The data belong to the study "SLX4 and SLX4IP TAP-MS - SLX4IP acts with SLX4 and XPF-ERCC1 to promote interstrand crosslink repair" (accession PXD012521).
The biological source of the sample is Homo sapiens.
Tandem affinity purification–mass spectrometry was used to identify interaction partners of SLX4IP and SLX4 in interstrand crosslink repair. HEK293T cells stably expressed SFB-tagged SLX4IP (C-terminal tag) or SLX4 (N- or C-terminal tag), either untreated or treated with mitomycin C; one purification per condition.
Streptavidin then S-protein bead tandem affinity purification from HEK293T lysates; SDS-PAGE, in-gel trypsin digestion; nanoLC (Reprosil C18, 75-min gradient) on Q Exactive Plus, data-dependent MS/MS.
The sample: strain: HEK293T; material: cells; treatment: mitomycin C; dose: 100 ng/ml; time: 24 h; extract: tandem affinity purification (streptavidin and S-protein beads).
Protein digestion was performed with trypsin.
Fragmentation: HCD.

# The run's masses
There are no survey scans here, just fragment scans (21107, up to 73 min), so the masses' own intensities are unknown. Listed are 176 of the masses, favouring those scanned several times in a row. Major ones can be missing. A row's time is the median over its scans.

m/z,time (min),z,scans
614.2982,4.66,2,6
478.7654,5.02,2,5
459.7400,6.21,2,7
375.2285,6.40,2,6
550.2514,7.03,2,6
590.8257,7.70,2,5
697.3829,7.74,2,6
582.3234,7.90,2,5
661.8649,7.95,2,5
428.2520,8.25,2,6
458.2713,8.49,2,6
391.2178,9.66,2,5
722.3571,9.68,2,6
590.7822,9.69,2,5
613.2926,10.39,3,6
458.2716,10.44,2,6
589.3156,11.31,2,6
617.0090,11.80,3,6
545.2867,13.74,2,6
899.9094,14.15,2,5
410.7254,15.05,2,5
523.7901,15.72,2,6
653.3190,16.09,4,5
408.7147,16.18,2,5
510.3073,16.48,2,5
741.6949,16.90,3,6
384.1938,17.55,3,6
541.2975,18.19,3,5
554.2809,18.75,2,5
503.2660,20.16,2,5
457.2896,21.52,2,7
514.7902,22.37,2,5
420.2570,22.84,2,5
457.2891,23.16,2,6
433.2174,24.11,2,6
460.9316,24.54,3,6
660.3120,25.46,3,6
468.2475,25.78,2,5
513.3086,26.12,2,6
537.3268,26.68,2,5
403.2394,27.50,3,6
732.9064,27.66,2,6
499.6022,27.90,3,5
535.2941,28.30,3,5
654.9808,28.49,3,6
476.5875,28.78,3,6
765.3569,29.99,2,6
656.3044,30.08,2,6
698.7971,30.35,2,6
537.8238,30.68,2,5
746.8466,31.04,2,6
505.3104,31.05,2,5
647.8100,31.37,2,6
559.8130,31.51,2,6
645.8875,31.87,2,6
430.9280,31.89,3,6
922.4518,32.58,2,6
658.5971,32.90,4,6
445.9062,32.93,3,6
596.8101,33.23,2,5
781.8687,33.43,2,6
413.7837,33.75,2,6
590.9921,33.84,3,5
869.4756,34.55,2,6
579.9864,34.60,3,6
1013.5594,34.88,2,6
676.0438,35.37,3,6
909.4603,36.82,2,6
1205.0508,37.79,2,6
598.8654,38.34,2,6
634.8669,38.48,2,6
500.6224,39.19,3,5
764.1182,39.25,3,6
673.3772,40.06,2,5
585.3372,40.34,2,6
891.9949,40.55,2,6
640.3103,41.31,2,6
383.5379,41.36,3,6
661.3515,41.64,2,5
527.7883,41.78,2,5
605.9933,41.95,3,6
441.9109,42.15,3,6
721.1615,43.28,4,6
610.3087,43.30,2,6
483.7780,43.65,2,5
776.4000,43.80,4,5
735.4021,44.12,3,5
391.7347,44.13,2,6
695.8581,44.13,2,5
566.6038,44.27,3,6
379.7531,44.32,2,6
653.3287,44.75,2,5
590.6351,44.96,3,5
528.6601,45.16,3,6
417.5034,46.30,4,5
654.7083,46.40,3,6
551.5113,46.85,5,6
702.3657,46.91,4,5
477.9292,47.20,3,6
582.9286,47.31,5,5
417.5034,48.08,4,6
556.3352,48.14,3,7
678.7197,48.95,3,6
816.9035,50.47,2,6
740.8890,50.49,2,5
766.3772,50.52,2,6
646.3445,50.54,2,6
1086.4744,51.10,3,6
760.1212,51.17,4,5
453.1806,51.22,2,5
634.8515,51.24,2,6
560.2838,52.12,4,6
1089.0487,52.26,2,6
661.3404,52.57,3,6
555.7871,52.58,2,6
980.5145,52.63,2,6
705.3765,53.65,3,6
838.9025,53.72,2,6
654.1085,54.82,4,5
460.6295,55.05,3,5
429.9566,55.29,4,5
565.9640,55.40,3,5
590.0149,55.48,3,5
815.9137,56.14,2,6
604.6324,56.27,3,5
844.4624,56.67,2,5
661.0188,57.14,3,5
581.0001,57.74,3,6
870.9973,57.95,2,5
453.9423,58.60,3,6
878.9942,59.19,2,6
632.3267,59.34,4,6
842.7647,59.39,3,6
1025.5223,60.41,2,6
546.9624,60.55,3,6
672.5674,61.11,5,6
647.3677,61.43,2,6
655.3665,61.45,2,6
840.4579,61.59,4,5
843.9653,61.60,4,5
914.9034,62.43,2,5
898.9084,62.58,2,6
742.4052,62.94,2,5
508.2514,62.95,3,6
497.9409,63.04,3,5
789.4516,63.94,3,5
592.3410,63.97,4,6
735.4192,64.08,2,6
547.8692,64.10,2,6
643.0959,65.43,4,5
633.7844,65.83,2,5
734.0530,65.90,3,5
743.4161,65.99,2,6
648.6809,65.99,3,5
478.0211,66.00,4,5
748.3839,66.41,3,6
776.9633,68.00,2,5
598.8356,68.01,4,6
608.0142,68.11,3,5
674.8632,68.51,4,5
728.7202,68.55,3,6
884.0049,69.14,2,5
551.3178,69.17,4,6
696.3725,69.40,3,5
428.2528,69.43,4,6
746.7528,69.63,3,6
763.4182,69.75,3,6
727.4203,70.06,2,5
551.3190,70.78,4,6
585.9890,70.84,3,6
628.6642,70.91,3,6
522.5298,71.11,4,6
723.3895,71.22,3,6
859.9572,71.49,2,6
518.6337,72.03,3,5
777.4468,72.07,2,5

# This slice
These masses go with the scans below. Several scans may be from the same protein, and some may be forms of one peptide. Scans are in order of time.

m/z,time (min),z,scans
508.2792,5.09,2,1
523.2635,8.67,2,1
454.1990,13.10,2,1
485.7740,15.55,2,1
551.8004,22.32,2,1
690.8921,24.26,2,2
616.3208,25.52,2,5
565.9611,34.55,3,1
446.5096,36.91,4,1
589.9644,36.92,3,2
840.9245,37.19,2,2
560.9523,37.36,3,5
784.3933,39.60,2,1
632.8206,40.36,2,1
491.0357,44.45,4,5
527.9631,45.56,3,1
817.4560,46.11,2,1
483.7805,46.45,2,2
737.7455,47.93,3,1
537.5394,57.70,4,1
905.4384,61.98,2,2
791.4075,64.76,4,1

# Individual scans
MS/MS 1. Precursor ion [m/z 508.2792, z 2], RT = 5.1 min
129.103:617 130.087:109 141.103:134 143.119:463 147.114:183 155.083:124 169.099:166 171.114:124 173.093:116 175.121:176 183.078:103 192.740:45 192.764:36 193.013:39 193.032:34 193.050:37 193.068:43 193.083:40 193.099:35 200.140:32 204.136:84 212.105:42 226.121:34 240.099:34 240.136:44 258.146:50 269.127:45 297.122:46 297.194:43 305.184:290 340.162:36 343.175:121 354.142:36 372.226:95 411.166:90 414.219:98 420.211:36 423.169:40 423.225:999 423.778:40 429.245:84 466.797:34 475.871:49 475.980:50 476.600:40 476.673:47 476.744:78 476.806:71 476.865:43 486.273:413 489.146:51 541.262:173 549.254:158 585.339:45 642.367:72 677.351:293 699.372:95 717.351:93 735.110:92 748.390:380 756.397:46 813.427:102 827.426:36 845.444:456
What it could be:
1. GLPAKEDTGK	almost certain, 99%
Source protein: Condensin-2 complex subunit G2 (NCAPG2, Q86XI2)
Assignments: 147.11 [y1]; 204.14 [y2]; 305.18 [y3]; 420.21 [y4]; 549.25 [y5]; 677.35 [y6]; 748.39 [y7]; 845.44 [y8]; 423.23 [y8^2]; 171.11 [b2]; 129.10 [y1-H2O]; 130.09 [y1-NH3]; 827.43 [y8-H2O]; 414.22 [y8-H2O^2]; 143.12 [a2]; 141.10 [int. PA-CO]; 169.10 [int. PA]; 200.14 [int. AK]; 240.14 [int. KE-H2O]; 258.15 [int. KE]; 297.19 [int. PAK]; 541.26 [int. PAKED]
Probably co-isolated: EAGGGGVGGPGAK, 2+, precursor 507.26. Ions: 372.23 [y4]; 486.27 [y6]; 585.34 [y7]; 642.37 [y8]; 813.43 [y11]

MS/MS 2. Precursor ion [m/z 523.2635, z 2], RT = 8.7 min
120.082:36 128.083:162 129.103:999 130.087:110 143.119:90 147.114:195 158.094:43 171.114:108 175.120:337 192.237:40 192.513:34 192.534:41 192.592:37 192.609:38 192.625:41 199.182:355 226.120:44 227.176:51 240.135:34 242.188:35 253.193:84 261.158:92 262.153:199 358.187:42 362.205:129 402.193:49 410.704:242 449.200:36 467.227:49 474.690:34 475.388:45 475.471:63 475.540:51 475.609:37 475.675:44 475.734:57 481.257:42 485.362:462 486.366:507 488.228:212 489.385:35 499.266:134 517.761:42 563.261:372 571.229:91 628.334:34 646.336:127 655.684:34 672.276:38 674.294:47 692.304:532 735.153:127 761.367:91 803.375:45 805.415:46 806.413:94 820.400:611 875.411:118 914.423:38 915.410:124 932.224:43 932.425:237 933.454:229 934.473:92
What it could be:
1. LGNDFHTNK	almost certain, 99%
Source protein: Small ribosomal subunit protein eS17 (RPS17, P08708)
Assignments: 147.11 [y1]; 261.16 [y2]; 362.21 [y3]; 499.27 [y4]; 646.34 [y5]; 761.37 [y6]; 875.41 [y7]; 932.43 [y8]; 171.11 [b2]; 129.10 [y1-H2O]; 130.09 [y1-NH3]; 481.26 [y4-H2O]; 914.42 [y8-H2O]; 915.41 [y8-NH3]; 143.12 [a2]; 120.08 [imm. F]

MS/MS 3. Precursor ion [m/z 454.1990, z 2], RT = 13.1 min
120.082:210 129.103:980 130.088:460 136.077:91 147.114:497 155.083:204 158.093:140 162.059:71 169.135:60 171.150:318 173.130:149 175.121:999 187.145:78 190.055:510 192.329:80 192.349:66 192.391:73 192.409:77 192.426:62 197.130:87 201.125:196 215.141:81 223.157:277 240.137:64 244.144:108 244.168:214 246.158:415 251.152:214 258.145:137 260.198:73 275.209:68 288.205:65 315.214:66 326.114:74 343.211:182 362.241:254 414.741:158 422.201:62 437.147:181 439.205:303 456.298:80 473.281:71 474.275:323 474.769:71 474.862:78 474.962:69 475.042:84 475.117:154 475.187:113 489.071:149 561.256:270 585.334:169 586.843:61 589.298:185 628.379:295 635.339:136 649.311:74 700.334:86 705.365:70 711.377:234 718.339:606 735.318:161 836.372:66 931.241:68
What it could be:
1. (ac)-M(ox)EDVEAR	almost certain, 99%
Source protein: Condensin-2 complex subunit H2 (NCAPH2, Q6IBW4)
Assignments: 175.12 [y1]; 246.16 [y2]; 474.28 [y4]; 589.30 [y5]; 718.34 [y6]; 190.06 [b1]; 158.09 [y1-NH3]; 700.33 [y6-H2O]; 162.06 [a1]; 422.20 [precursor-CH4SO^2]

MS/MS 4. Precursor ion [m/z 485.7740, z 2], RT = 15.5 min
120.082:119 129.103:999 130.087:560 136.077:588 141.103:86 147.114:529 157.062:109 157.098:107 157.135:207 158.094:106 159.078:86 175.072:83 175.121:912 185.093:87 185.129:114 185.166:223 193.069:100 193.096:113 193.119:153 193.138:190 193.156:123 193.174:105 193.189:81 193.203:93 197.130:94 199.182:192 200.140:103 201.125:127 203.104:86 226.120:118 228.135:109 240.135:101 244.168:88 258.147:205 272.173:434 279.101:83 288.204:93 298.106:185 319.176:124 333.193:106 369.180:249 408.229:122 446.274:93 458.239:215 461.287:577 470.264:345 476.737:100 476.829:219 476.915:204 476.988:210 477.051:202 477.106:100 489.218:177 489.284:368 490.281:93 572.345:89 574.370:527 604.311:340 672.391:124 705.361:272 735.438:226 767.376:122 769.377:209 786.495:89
What it could be:
1. (pyro)-QGEVLASRK	highly likely, 95%
Source protein: Condensin-2 complex subunit H2 (NCAPH2, Q6IBW4)
Assignments: 147.11 [y1]; 461.29 [y4]; 574.37 [y5]; 298.11 [b3]; 129.10 [y1-H2O]; 130.09 [y1-NH3]

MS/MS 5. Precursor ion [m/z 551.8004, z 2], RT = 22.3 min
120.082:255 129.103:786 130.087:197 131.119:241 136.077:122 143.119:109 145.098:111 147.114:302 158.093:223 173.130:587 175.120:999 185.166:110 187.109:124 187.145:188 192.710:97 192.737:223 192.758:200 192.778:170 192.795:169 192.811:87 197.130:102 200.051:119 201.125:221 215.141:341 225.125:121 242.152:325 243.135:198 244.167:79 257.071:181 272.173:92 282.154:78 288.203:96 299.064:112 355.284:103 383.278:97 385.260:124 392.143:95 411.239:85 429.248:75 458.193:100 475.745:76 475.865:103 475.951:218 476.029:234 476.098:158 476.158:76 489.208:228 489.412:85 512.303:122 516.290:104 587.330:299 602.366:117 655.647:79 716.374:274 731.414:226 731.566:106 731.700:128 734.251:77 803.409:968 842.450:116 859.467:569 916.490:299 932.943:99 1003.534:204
What it could be:
1. VSLSEANVQR	almost certain, 99%
Source protein: Kelch repeat and BTB domain-containing protein 7 (KBTBD7, Q8WVZ9)
Assignments: 175.12 [y1]; 516.29 [y4]; 587.33 [y5]; 716.37 [y6]; 803.41 [y7]; 916.49 [y8]; 187.11 [b2]; 158.09 [y1-NH3]

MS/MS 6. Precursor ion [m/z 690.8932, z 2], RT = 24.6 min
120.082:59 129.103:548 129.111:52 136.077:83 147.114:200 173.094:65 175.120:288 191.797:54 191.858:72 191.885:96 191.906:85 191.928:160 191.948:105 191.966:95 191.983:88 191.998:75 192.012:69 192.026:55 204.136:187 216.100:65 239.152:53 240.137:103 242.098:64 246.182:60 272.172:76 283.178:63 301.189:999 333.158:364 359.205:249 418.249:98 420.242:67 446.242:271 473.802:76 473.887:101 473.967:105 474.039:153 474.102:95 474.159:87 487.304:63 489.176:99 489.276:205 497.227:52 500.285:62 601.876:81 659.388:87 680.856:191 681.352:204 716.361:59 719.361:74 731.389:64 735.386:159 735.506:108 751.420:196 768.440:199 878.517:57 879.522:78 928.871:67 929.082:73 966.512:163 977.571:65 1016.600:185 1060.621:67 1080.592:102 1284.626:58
What it could be:
1. KQM(ox)VIDVLHPGK	almost certain, 99%
Source protein: Small ribosomal subunit protein eS24 (RPS24, P62847)
Assignments: 147.11 [y1]; 204.14 [y2]; 301.19 [y3]; 878.52 [y8]; 731.39 [b6]; 1080.59 [b9]; 129.10 [y1-H2O]; 283.18 [y3-H2O]; 420.24 [y4-H2O]; 1060.62 [y10-CH4SO]; 239.15 [b2-H2O]; 240.14 [b2-NH3]; 1016.60 [b9-CH4SO]

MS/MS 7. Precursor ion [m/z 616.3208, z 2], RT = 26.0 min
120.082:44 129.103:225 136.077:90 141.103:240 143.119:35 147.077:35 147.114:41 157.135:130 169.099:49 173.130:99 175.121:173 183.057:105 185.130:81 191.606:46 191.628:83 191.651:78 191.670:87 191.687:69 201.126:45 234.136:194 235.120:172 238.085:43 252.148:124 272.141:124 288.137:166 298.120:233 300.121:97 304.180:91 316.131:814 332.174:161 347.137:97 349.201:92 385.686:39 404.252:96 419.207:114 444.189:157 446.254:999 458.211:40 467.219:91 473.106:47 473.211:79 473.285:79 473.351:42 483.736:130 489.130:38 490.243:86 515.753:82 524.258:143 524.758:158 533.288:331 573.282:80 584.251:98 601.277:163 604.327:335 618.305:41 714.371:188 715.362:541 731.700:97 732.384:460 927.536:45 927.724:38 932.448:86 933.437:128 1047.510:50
What it could be:
1. EWLEIDLGEK	about even, 40%
Source protein: Discoidin, CUB and LCCL domain-containing protein 1 (DCBLD1, Q8N8Z6), if the peptide is right
Assignments: 147.11 [y1]; 446.25 [y4]; 316.13 [b2]; 129.10 [y1-H2O]; 272.14 [y5-H2O^2]; 298.12 [b2-H2O]; 288.14 [a2]

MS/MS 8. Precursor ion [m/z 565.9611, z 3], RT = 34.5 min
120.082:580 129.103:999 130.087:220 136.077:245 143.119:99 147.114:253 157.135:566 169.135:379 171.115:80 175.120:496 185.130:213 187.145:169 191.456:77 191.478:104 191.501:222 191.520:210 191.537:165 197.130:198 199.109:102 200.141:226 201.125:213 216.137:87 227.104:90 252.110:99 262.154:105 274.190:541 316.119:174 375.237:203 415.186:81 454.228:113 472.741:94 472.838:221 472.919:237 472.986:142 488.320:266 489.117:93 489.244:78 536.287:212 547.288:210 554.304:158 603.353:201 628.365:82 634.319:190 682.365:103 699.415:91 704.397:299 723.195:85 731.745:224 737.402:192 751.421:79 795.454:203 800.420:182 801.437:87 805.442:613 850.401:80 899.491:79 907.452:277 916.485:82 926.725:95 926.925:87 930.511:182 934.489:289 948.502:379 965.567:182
What it could be:
1. KVTGELAFDTSSADVR	highly likely, 90%
Source protein: Condensin-2 complex subunit G2 (NCAPG2, Q86XI2)
Assignments: 175.12 [y1]; 274.19 [y2]; 547.29 [y5]; 634.32 [y6]; 850.40 [y8]; 628.37 [b6]; 699.42 [b7]; 472.74 [b9-NH3^2]; 120.08 [imm. F]
Probably co-isolated: SKVDEAVAVLQAHQAK, 3+, precursor 565.32. Ions: 147.11 [y1]; 216.14 [b2]; 682.37 [y6]; 795.45 [y7]; 800.42 [b8]; 899.49 [b9]; 965.57 [y9]

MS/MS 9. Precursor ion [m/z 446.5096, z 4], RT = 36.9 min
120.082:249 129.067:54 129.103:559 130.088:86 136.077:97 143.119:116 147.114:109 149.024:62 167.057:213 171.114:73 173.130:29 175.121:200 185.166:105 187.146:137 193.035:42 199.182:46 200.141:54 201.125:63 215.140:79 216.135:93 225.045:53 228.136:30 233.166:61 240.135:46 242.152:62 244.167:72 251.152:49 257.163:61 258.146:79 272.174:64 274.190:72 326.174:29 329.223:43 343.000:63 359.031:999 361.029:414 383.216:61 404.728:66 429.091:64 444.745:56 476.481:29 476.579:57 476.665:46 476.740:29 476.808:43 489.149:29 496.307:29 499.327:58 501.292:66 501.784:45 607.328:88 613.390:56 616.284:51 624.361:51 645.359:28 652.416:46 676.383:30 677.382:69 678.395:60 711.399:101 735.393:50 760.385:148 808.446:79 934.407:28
What it could be:
1. AGLSKLPDLKDAEAVQK	highly likely, 90%
Source protein: Mitochondrial import receptor subunit TOM20 homolog (TOMM20, Q15388)
Assignments: 147.11 [y1]; 645.36 [y6]; 760.39 [y7]; 444.75 [y8^2]; 501.29 [y9^2]; 607.33 [y11^2]; 129.07 [b2]; 242.15 [b3]; 129.10 [y1-H2O]; 130.09 [y1-NH3]; 257.16 [y2-H2O]; 258.15 [y2-NH3]; 383.22 [b8-NH3^2]

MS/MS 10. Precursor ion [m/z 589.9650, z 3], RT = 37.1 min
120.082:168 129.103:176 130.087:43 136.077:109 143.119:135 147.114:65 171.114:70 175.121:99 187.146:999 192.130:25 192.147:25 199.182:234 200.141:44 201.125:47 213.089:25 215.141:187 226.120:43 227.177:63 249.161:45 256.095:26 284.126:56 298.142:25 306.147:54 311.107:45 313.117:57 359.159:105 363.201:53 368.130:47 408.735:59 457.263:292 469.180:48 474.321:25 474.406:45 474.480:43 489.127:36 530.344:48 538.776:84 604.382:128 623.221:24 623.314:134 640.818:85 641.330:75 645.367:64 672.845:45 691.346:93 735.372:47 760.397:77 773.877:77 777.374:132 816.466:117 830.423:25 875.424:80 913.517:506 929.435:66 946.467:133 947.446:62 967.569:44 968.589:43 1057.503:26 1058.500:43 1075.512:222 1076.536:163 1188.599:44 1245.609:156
What it could be:
1. TLGDTGFM(diox)PPDKITRS	highly likely, 90%
Source protein: Serine/threonine-protein phosphatase PGAM5, mitochondrial (PGAM5, Q96HS1)
Assignments: 363.20 [y3]; 604.38 [y5]; 816.47 [y7]; 408.74 [y7^2]; 913.52 [y8]; 457.26 [y8^2]; 538.78 [y9^2]; 640.82 [y11^2]; 691.35 [y12^2]; 777.37 [y14^2]; 215.14 [b2]; 187.15 [a2]; 143.12 [int. LG-CO]; 171.11 [int. LG]; 213.09 [int. PD]; 306.15 [int. TGF]; 311.11 [int. FM(diox)]; 368.13 [int. GFM(diox)]; 469.18 [int. TGFM(diox)]; 120.08 [imm. F]

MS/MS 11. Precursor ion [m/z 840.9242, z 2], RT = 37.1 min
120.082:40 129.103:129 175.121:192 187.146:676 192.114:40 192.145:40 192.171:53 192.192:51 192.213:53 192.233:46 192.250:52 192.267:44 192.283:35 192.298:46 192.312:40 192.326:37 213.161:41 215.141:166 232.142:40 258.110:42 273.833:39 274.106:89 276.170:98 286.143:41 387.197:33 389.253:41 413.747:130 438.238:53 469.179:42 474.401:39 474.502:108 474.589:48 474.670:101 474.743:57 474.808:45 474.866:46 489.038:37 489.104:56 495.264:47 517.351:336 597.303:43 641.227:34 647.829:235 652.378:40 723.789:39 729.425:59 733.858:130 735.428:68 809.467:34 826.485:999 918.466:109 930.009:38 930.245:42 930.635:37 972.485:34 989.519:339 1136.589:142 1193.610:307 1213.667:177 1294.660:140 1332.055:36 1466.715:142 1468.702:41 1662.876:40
Relative to scan 10, the neutral mass is about 87.04 Da lighter. Recurring here: scan 10's b2. Shifted by that mass, divided by the ion's charge: that scan's y3 to 276.17 (y2 here), y5 to 517.35 (y4 here), y7 to 729.43 (y6 here), y8 to 826.49 (y7 here), y8^2 to 413.75 (y7^2 here).
What it could be:
1. TLGDTGFM(diox)PPDKITR	highly likely, 90%
Source protein: Serine/threonine-protein phosphatase PGAM5, mitochondrial (PGAM5, Q96HS1)
Assignments: 175.12 [y1]; 276.17 [y2]; 389.25 [y3]; 517.35 [y4]; 729.43 [y6]; 826.49 [y7]; 413.75 [y7^2]; 989.52 [y8]; 495.26 [y8^2]; 1136.59 [y9]; 1193.61 [y10]; 597.30 [y10^2]; 1294.66 [y11]; 647.83 [y11^2]; 1466.72 [y13]; 733.86 [y13^2]; 215.14 [b2]; 809.47 [y7-NH3]; 972.49 [y8-NH3]; 187.15 [a2]; 274.11 [int. GDT]; 286.14 [int. LGD]; 438.24 [int. PPDK]; 469.18 [int. TGFM(diox)]; 652.38 [int. PPDKIT]; 120.08 [imm. F]

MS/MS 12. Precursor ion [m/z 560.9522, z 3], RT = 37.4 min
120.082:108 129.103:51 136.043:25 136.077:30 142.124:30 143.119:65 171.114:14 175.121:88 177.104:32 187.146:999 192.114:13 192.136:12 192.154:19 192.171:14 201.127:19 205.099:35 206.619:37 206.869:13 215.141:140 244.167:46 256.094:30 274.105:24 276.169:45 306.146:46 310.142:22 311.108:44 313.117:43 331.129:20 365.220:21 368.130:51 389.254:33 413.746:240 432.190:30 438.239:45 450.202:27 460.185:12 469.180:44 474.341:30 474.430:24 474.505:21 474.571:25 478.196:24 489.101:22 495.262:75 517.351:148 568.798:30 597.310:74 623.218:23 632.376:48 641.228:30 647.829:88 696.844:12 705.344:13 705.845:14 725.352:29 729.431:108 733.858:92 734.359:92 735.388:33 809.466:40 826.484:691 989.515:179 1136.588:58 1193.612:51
The same neutral mass as scan 11, at another charge and at about the same time. The peaks in common include that scan's y7^2, y8, y8^2, y9, y10, y10^2, y11^2 and y13^2.
What it could be:
1. TLGDTGFM(diox)PPDKITR	highly likely, 90%
Source protein: Serine/threonine-protein phosphatase PGAM5, mitochondrial (PGAM5, Q96HS1)
Assignments: 175.12 [y1]; 276.17 [y2]; 389.25 [y3]; 517.35 [y4]; 632.38 [y5]; 729.43 [y6]; 365.22 [y6^2]; 826.48 [y7]; 413.75 [y7^2]; 989.52 [y8]; 495.26 [y8^2]; 1136.59 [y9]; 568.80 [y9^2]; 1193.61 [y10]; 597.31 [y10^2]; 647.83 [y11^2]; 705.34 [y12^2]; 733.86 [y13^2]; 215.14 [b2]; 809.47 [y7-NH3]; 187.15 [a2]; 244.17 [a3]; 143.12 [int. LG-CO]; 171.11 [int. LG]; 177.10 [int. GF-CO]; 205.10 [int. GF]; 256.09 [int. GDT-H2O]; 274.11 [int. GDT]; 306.15 [int. TGF]; 310.14 [int. PPD]; 311.11 [int. FM(diox)]; 331.13 [int. GDTG]; 368.13 [int. GFM(diox)]; 438.24 [int. PPDK]; 469.18 [int. TGFM(diox)]; 120.08 [imm. F]; 705.85 [y12^2 iso1]; 734.36 [y13^2 iso1]

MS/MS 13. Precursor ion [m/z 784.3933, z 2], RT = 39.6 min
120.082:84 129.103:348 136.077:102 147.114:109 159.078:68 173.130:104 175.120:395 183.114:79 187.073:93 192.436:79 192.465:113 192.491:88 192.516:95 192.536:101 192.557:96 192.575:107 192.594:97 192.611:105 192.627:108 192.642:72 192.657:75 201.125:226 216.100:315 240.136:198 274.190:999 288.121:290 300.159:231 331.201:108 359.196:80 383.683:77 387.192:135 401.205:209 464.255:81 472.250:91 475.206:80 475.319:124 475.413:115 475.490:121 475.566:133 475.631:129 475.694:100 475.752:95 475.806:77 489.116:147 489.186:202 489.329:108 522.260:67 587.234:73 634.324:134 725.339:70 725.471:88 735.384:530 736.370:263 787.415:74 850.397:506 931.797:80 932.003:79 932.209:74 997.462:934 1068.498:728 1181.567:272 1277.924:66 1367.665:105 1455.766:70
Relative to scan 8, the neutral mass is about 128.09 Da lighter. The peaks in common include that scan's y1, y2, y6 and y8.
What it could be:
1. VTGELAFDTSSADVR	almost certain, 99%
Source protein: Condensin-2 complex subunit G2 (NCAPG2, Q86XI2)
Assignments: 175.12 [y1]; 274.19 [y2]; 634.32 [y6]; 735.38 [y7]; 850.40 [y8]; 997.46 [y9]; 1068.50 [y10]; 1181.57 [y11]; 1367.67 [y13]; 201.13 [b2]; 387.19 [b4]; 183.11 [b2-H2O]; 240.14 [b3-H2O]; 173.13 [a2]; 359.20 [a4]; 159.08 [int. TG]; 187.07 [int. GE]; 288.12 [int. TGE]; 300.16 [int. GEL]; 401.21 [int. TGEL]; 120.08 [imm. F]

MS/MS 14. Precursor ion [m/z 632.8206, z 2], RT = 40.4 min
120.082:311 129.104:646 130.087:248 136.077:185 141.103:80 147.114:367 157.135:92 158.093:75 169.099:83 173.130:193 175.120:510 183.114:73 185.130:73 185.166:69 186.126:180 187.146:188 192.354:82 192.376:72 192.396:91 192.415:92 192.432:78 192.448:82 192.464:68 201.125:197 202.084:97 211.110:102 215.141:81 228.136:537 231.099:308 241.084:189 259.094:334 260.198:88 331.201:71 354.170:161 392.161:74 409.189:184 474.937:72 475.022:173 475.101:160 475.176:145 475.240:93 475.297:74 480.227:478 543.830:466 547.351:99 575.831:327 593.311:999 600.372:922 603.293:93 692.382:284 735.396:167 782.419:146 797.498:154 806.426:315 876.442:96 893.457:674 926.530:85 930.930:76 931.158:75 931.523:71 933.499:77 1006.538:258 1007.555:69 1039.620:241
What it could be:
1. EELSNVLAAM(diox)R	highly likely, 85%
Source protein: Large ribosomal subunit protein eL36 (RPL36, Q9Y3U8)
Assignments: 175.12 [y1]; 409.19 [y3]; 480.23 [y4]; 593.31 [y5]; 692.38 [y6]; 806.43 [y7]; 893.46 [y8]; 1006.54 [y9]; 259.09 [b2]; 158.09 [y1-NH3]; 392.16 [y3-NH3]; 241.08 [b2-H2O]; 354.17 [b3-H2O]; 231.10 [a2]

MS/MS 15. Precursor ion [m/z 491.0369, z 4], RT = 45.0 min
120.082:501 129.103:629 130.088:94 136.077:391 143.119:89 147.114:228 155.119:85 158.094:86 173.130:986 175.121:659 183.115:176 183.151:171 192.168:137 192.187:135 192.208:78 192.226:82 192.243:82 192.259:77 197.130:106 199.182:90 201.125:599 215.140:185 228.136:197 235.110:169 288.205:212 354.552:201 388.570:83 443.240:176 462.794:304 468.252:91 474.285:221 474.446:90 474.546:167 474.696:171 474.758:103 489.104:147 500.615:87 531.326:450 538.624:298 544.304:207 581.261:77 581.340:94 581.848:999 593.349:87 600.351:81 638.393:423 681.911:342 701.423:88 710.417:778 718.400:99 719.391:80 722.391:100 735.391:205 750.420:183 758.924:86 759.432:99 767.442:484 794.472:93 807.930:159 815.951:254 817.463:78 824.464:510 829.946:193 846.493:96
What it could be:
1. LSLNNGSITHLVIRPNGR	almost certain, 99%
Source protein: Serine/threonine-protein phosphatase PGAM5, mitochondrial (PGAM5, Q96HS1)
Assignments: 175.12 [y1]; 443.24 [y4]; 462.79 [y8^2]; 531.33 [y9^2]; 354.55 [y9^3]; 581.85 [y10^2]; 638.39 [y11^2]; 681.91 [y12^2]; 710.42 [y13^2]; 767.44 [y14^2]; 824.46 [y15^2]; 201.13 [b2]; 158.09 [y1-NH3]; 794.47 [y7-NH3]; 758.92 [y14-NH3^2]; 815.95 [y15-NH3^2]; 183.12 [b2-H2O]; 173.13 [a2]; 197.13 [int. IT-H2O]; 215.14 [int. IT]; 228.14 [int. LN]; 759.43 [y14-NH3^2 iso1]

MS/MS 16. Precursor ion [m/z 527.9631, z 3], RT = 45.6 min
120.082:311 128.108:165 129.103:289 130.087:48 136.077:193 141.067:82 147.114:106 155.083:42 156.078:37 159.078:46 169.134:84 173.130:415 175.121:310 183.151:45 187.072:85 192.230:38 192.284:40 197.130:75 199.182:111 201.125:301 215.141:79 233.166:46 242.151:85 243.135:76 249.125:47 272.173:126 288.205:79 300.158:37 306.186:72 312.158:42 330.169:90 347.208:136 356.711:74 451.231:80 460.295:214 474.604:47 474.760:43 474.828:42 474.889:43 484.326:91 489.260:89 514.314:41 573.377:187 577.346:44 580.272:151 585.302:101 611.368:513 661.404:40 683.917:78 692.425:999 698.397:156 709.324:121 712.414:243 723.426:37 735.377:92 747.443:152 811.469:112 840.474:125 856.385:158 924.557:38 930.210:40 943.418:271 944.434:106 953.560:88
What it could be:
1. ADLESLLQTPGGKPR	almost certain, 99%
Source protein: Condensin-2 complex subunit G2 (NCAPG2, Q86XI2)
Assignments: 175.12 [y1]; 272.17 [y2]; 514.31 [y5]; 611.37 [y6]; 306.19 [y6^2]; 712.41 [y7]; 356.71 [y7^2]; 840.47 [y8]; 953.56 [y9]; 577.35 [y11^2]; 698.40 [y13^2]; 187.07 [b2]; 300.16 [b3]; 159.08 [a2]; 312.16 [int. LES-H2O]; 330.17 [int. LES]

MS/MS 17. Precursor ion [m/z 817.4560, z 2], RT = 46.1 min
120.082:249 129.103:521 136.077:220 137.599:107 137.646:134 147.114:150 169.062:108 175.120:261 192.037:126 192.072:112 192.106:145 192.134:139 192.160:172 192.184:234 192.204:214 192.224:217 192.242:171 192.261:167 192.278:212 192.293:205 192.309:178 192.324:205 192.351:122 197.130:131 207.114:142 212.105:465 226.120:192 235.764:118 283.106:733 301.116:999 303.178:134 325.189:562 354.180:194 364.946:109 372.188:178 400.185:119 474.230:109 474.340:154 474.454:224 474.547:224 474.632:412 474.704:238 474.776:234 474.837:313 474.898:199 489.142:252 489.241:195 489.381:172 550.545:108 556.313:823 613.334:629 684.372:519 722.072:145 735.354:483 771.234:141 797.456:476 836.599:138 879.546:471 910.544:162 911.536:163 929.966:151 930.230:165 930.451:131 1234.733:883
What it could be:
1. EGNVPNIIIAGPPGTGK	almost certain, 99%
Source protein: Replication factor C subunit 2 (RFC2, P35250)
Assignments: 147.11 [y1]; 556.31 [y6]; 613.33 [y7]; 684.37 [y8]; 797.46 [y9]; 910.54 [y10]; 1234.73 [y13]; 301.12 [b3]; 400.19 [b4]; 129.10 [y1-H2O]; 169.06 [b2-H2O]; 283.11 [b3-H2O]; 372.19 [a4]; 226.12 [int. AGP]; 325.19 [int. PNI]

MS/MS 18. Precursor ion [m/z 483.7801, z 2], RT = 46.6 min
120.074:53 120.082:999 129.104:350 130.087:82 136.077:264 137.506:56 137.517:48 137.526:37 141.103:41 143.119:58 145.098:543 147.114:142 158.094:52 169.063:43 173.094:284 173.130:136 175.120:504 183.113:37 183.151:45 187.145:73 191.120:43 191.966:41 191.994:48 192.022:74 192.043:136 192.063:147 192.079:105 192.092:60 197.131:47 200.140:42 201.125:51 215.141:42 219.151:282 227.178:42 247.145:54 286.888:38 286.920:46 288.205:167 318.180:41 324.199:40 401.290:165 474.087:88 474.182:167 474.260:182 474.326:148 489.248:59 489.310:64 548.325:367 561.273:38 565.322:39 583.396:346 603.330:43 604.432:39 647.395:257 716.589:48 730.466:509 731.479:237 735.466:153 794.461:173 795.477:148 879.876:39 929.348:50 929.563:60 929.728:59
What it could be:
1. TAFVM(ox)LLR	almost certain, 99%
Source protein: Condensin-2 complex subunit G2 (NCAPG2, Q86XI2)
Assignments: 175.12 [y1]; 288.21 [y2]; 401.29 [y3]; 548.33 [y4]; 647.40 [y5]; 324.20 [y5^2]; 794.46 [y6]; 173.09 [b2]; 158.09 [y1-NH3]; 583.40 [y5-CH4SO]; 730.47 [y6-CH4SO]; 145.10 [a2]; 219.15 [int. FV-CO]; 227.18 [int. LL]; 247.15 [int. FV]; 318.18 [int. AFV]; 120.08 [imm. F]

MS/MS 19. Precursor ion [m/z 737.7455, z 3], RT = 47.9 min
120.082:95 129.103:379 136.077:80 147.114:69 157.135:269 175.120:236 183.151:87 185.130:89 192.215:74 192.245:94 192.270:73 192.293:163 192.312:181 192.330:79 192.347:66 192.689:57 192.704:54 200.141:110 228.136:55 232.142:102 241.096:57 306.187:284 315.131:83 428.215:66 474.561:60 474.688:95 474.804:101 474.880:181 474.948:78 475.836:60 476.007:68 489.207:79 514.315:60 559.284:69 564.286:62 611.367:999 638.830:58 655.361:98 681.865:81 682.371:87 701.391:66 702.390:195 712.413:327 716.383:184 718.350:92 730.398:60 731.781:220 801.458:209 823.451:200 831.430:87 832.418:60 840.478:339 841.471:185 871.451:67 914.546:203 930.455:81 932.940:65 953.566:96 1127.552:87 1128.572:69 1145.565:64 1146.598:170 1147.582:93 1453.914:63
Against scan 16, the neutral mass is about 629.35 Da heavier. Recurring here: scan 16's y1, y5, y6, y6^2, y7, y8 and y9.
What it could be:
1. ALETSKADLESLLQTPGGKPR	highly likely, 90%
Source protein: Condensin-2 complex subunit G2 (NCAPG2, Q86XI2)
Assignments: 175.12 [y1]; 514.32 [y5]; 611.37 [y6]; 306.19 [y6^2]; 712.41 [y7]; 840.48 [y8]; 953.57 [y9]; 185.13 [b2]; 701.39 [b7]; 1145.57 [b11]; 823.45 [y8-NH3]; 1127.55 [b11-H2O]; 564.29 [b11-H2O^2]; 157.14 [a2]

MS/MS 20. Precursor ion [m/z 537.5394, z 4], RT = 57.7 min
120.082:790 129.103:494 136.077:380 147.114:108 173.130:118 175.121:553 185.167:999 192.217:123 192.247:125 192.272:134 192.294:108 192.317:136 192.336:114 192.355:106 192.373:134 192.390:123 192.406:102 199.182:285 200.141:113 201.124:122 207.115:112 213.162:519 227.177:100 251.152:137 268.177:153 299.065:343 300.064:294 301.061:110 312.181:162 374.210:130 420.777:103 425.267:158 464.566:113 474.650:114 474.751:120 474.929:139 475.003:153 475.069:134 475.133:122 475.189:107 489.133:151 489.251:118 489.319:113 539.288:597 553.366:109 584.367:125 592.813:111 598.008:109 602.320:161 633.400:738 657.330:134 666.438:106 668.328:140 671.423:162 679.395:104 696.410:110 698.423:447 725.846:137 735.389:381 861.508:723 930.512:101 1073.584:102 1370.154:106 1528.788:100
What it could be:
1. ILSFIQDQEEDYLKLHR	highly likely, 90%
Source protein: Condensin-2 complex subunit G2 (NCAPG2, Q86XI2)
Assignments: 175.12 [y1]; 312.18 [y2]; 425.27 [y3]; 553.37 [y4]; 666.44 [y5]; 1073.58 [y8]; 227.18 [b2]; 592.81 [y9-H2O^2]; 657.33 [y10-NH3^2]; 199.18 [a2]; 120.08 [imm. F]; 136.08 [imm. Y]

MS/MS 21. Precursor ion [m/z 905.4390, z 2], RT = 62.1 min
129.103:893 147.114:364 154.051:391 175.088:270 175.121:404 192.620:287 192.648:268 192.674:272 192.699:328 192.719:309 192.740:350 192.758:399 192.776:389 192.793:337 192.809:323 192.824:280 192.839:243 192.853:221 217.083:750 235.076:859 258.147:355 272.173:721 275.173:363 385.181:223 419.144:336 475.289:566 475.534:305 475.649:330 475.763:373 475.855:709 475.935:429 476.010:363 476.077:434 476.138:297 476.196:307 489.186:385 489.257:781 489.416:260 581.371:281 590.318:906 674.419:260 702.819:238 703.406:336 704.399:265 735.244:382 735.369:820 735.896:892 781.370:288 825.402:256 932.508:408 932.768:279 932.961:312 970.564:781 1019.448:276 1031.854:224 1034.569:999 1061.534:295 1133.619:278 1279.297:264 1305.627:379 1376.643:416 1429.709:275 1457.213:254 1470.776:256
What it could be:
1. TDSDEEVAM(ox)LLDTVQK	almost certain, 99%
Source protein: Condensin-2 complex subunit G2 (NCAPG2, Q86XI2)
Assignments: 147.11 [y1]; 275.17 [y2]; 475.29 [y4]; 590.32 [y5]; 703.41 [y6]; 1034.57 [y9]; 1133.62 [y10]; 217.08 [b2]; 419.14 [b4]; 129.10 [y1-H2O]; 258.15 [y2-NH3]; 970.56 [y9-CH4SO]

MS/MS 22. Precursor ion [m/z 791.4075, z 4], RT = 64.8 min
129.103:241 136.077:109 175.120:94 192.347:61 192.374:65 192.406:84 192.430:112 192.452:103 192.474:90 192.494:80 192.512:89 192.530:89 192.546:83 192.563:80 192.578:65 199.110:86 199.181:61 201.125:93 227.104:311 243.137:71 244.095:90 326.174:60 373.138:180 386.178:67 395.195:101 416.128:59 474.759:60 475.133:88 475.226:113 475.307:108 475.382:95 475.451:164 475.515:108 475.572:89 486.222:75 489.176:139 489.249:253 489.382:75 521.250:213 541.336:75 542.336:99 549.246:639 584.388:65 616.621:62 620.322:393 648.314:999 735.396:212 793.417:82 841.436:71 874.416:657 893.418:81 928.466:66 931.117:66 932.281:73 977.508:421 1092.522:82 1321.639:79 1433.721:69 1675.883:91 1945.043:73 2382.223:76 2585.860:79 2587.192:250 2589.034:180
What it could be:
1. RDNYVPEVSALDQEIIEVDPDTKEM(ox)LK	less likely, 35%
Source protein: Small ribosomal subunit protein eS17 (RPS17, P08708), if the peptide is right
Assignments: 977.51 [y8]; 489.25 [y8^2]; 1092.52 [y9]; 1433.72 [y12]; 386.18 [b3]; 549.25 [b4]; 648.31 [b5]; 874.42 [b7]; 129.10 [y1-H2O]; 521.25 [a4]; 620.32 [a5]; 326.17 [int. VPE]; 373.14 [int. DQE]; 486.22 [int. LDQE]; 136.08 [imm. Y]

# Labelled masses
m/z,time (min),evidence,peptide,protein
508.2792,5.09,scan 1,GLPAKEDTGK,NCAPG2
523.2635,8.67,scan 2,LGNDFHTNK,RPS17
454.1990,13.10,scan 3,(ac)-M(ox)EDVEAR,NCAPH2
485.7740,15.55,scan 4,(pyro)-QGEVLASRK,NCAPH2
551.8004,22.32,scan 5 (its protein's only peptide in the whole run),VSLSEANVQR,KBTBD7 (rests on one peptide)
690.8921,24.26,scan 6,KQM(ox)VIDVLHPGK,RPS24
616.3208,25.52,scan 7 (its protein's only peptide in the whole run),EWLEIDLGEK (only a guess),"DCBLD1, if the peptide is right (rests on one peptide)"
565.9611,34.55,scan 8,KVTGELAFDTSSADVR,NCAPG2
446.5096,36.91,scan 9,AGLSKLPDLKDAEAVQK,TOMM20
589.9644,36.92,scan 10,TLGDTGFM(diox)PPDKITRS,PGAM5
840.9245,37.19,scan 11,TLGDTGFM(diox)PPDKITR,PGAM5
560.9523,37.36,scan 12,TLGDTGFM(diox)PPDKITR,PGAM5
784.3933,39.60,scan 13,VTGELAFDTSSADVR,NCAPG2
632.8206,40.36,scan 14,EELSNVLAAM(diox)R,RPL36
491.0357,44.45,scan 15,LSLNNGSITHLVIRPNGR,PGAM5
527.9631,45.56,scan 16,ADLESLLQTPGGKPR,NCAPG2
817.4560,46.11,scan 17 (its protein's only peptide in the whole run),EGNVPNIIIAGPPGTGK,RFC2 (rests on one peptide)
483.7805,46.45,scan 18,TAFVM(ox)LLR,NCAPG2
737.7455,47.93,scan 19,ALETSKADLESLLQTPGGKPR,NCAPG2
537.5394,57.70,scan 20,ILSFIQDQEEDYLKLHR,NCAPG2
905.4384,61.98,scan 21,TDSDEEVAM(ox)LLDTVQK,NCAPG2
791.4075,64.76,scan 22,RDNYVPEVSALDQEIIEVDPDTKEM(ox)LK (only a guess),"RPS17, if the peptide is right"

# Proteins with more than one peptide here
- Scans 1, 8, 13, 16, 18, 19, 20 and 21: 8 peptides of Condensin-2 complex subunit G2 (NCAPG2, Q86XI2). These scans cover residues 155-172, 422-437, 791-811, 858-874 and 941-956 of its 1143 residues.
- Scans 3 and 4: 2 peptides of Condensin-2 complex subunit H2 (NCAPH2, Q6IBW4). These scans cover residues 1-7 and 169-177 of its 605 residues.
- Scans 10, 11, 12 and 15: 3 peptides of Serine/threonine-protein phosphatase PGAM5, mitochondrial (PGAM5, Q96HS1). These scans cover residues 252-269 and 274-289 of its 289 residues.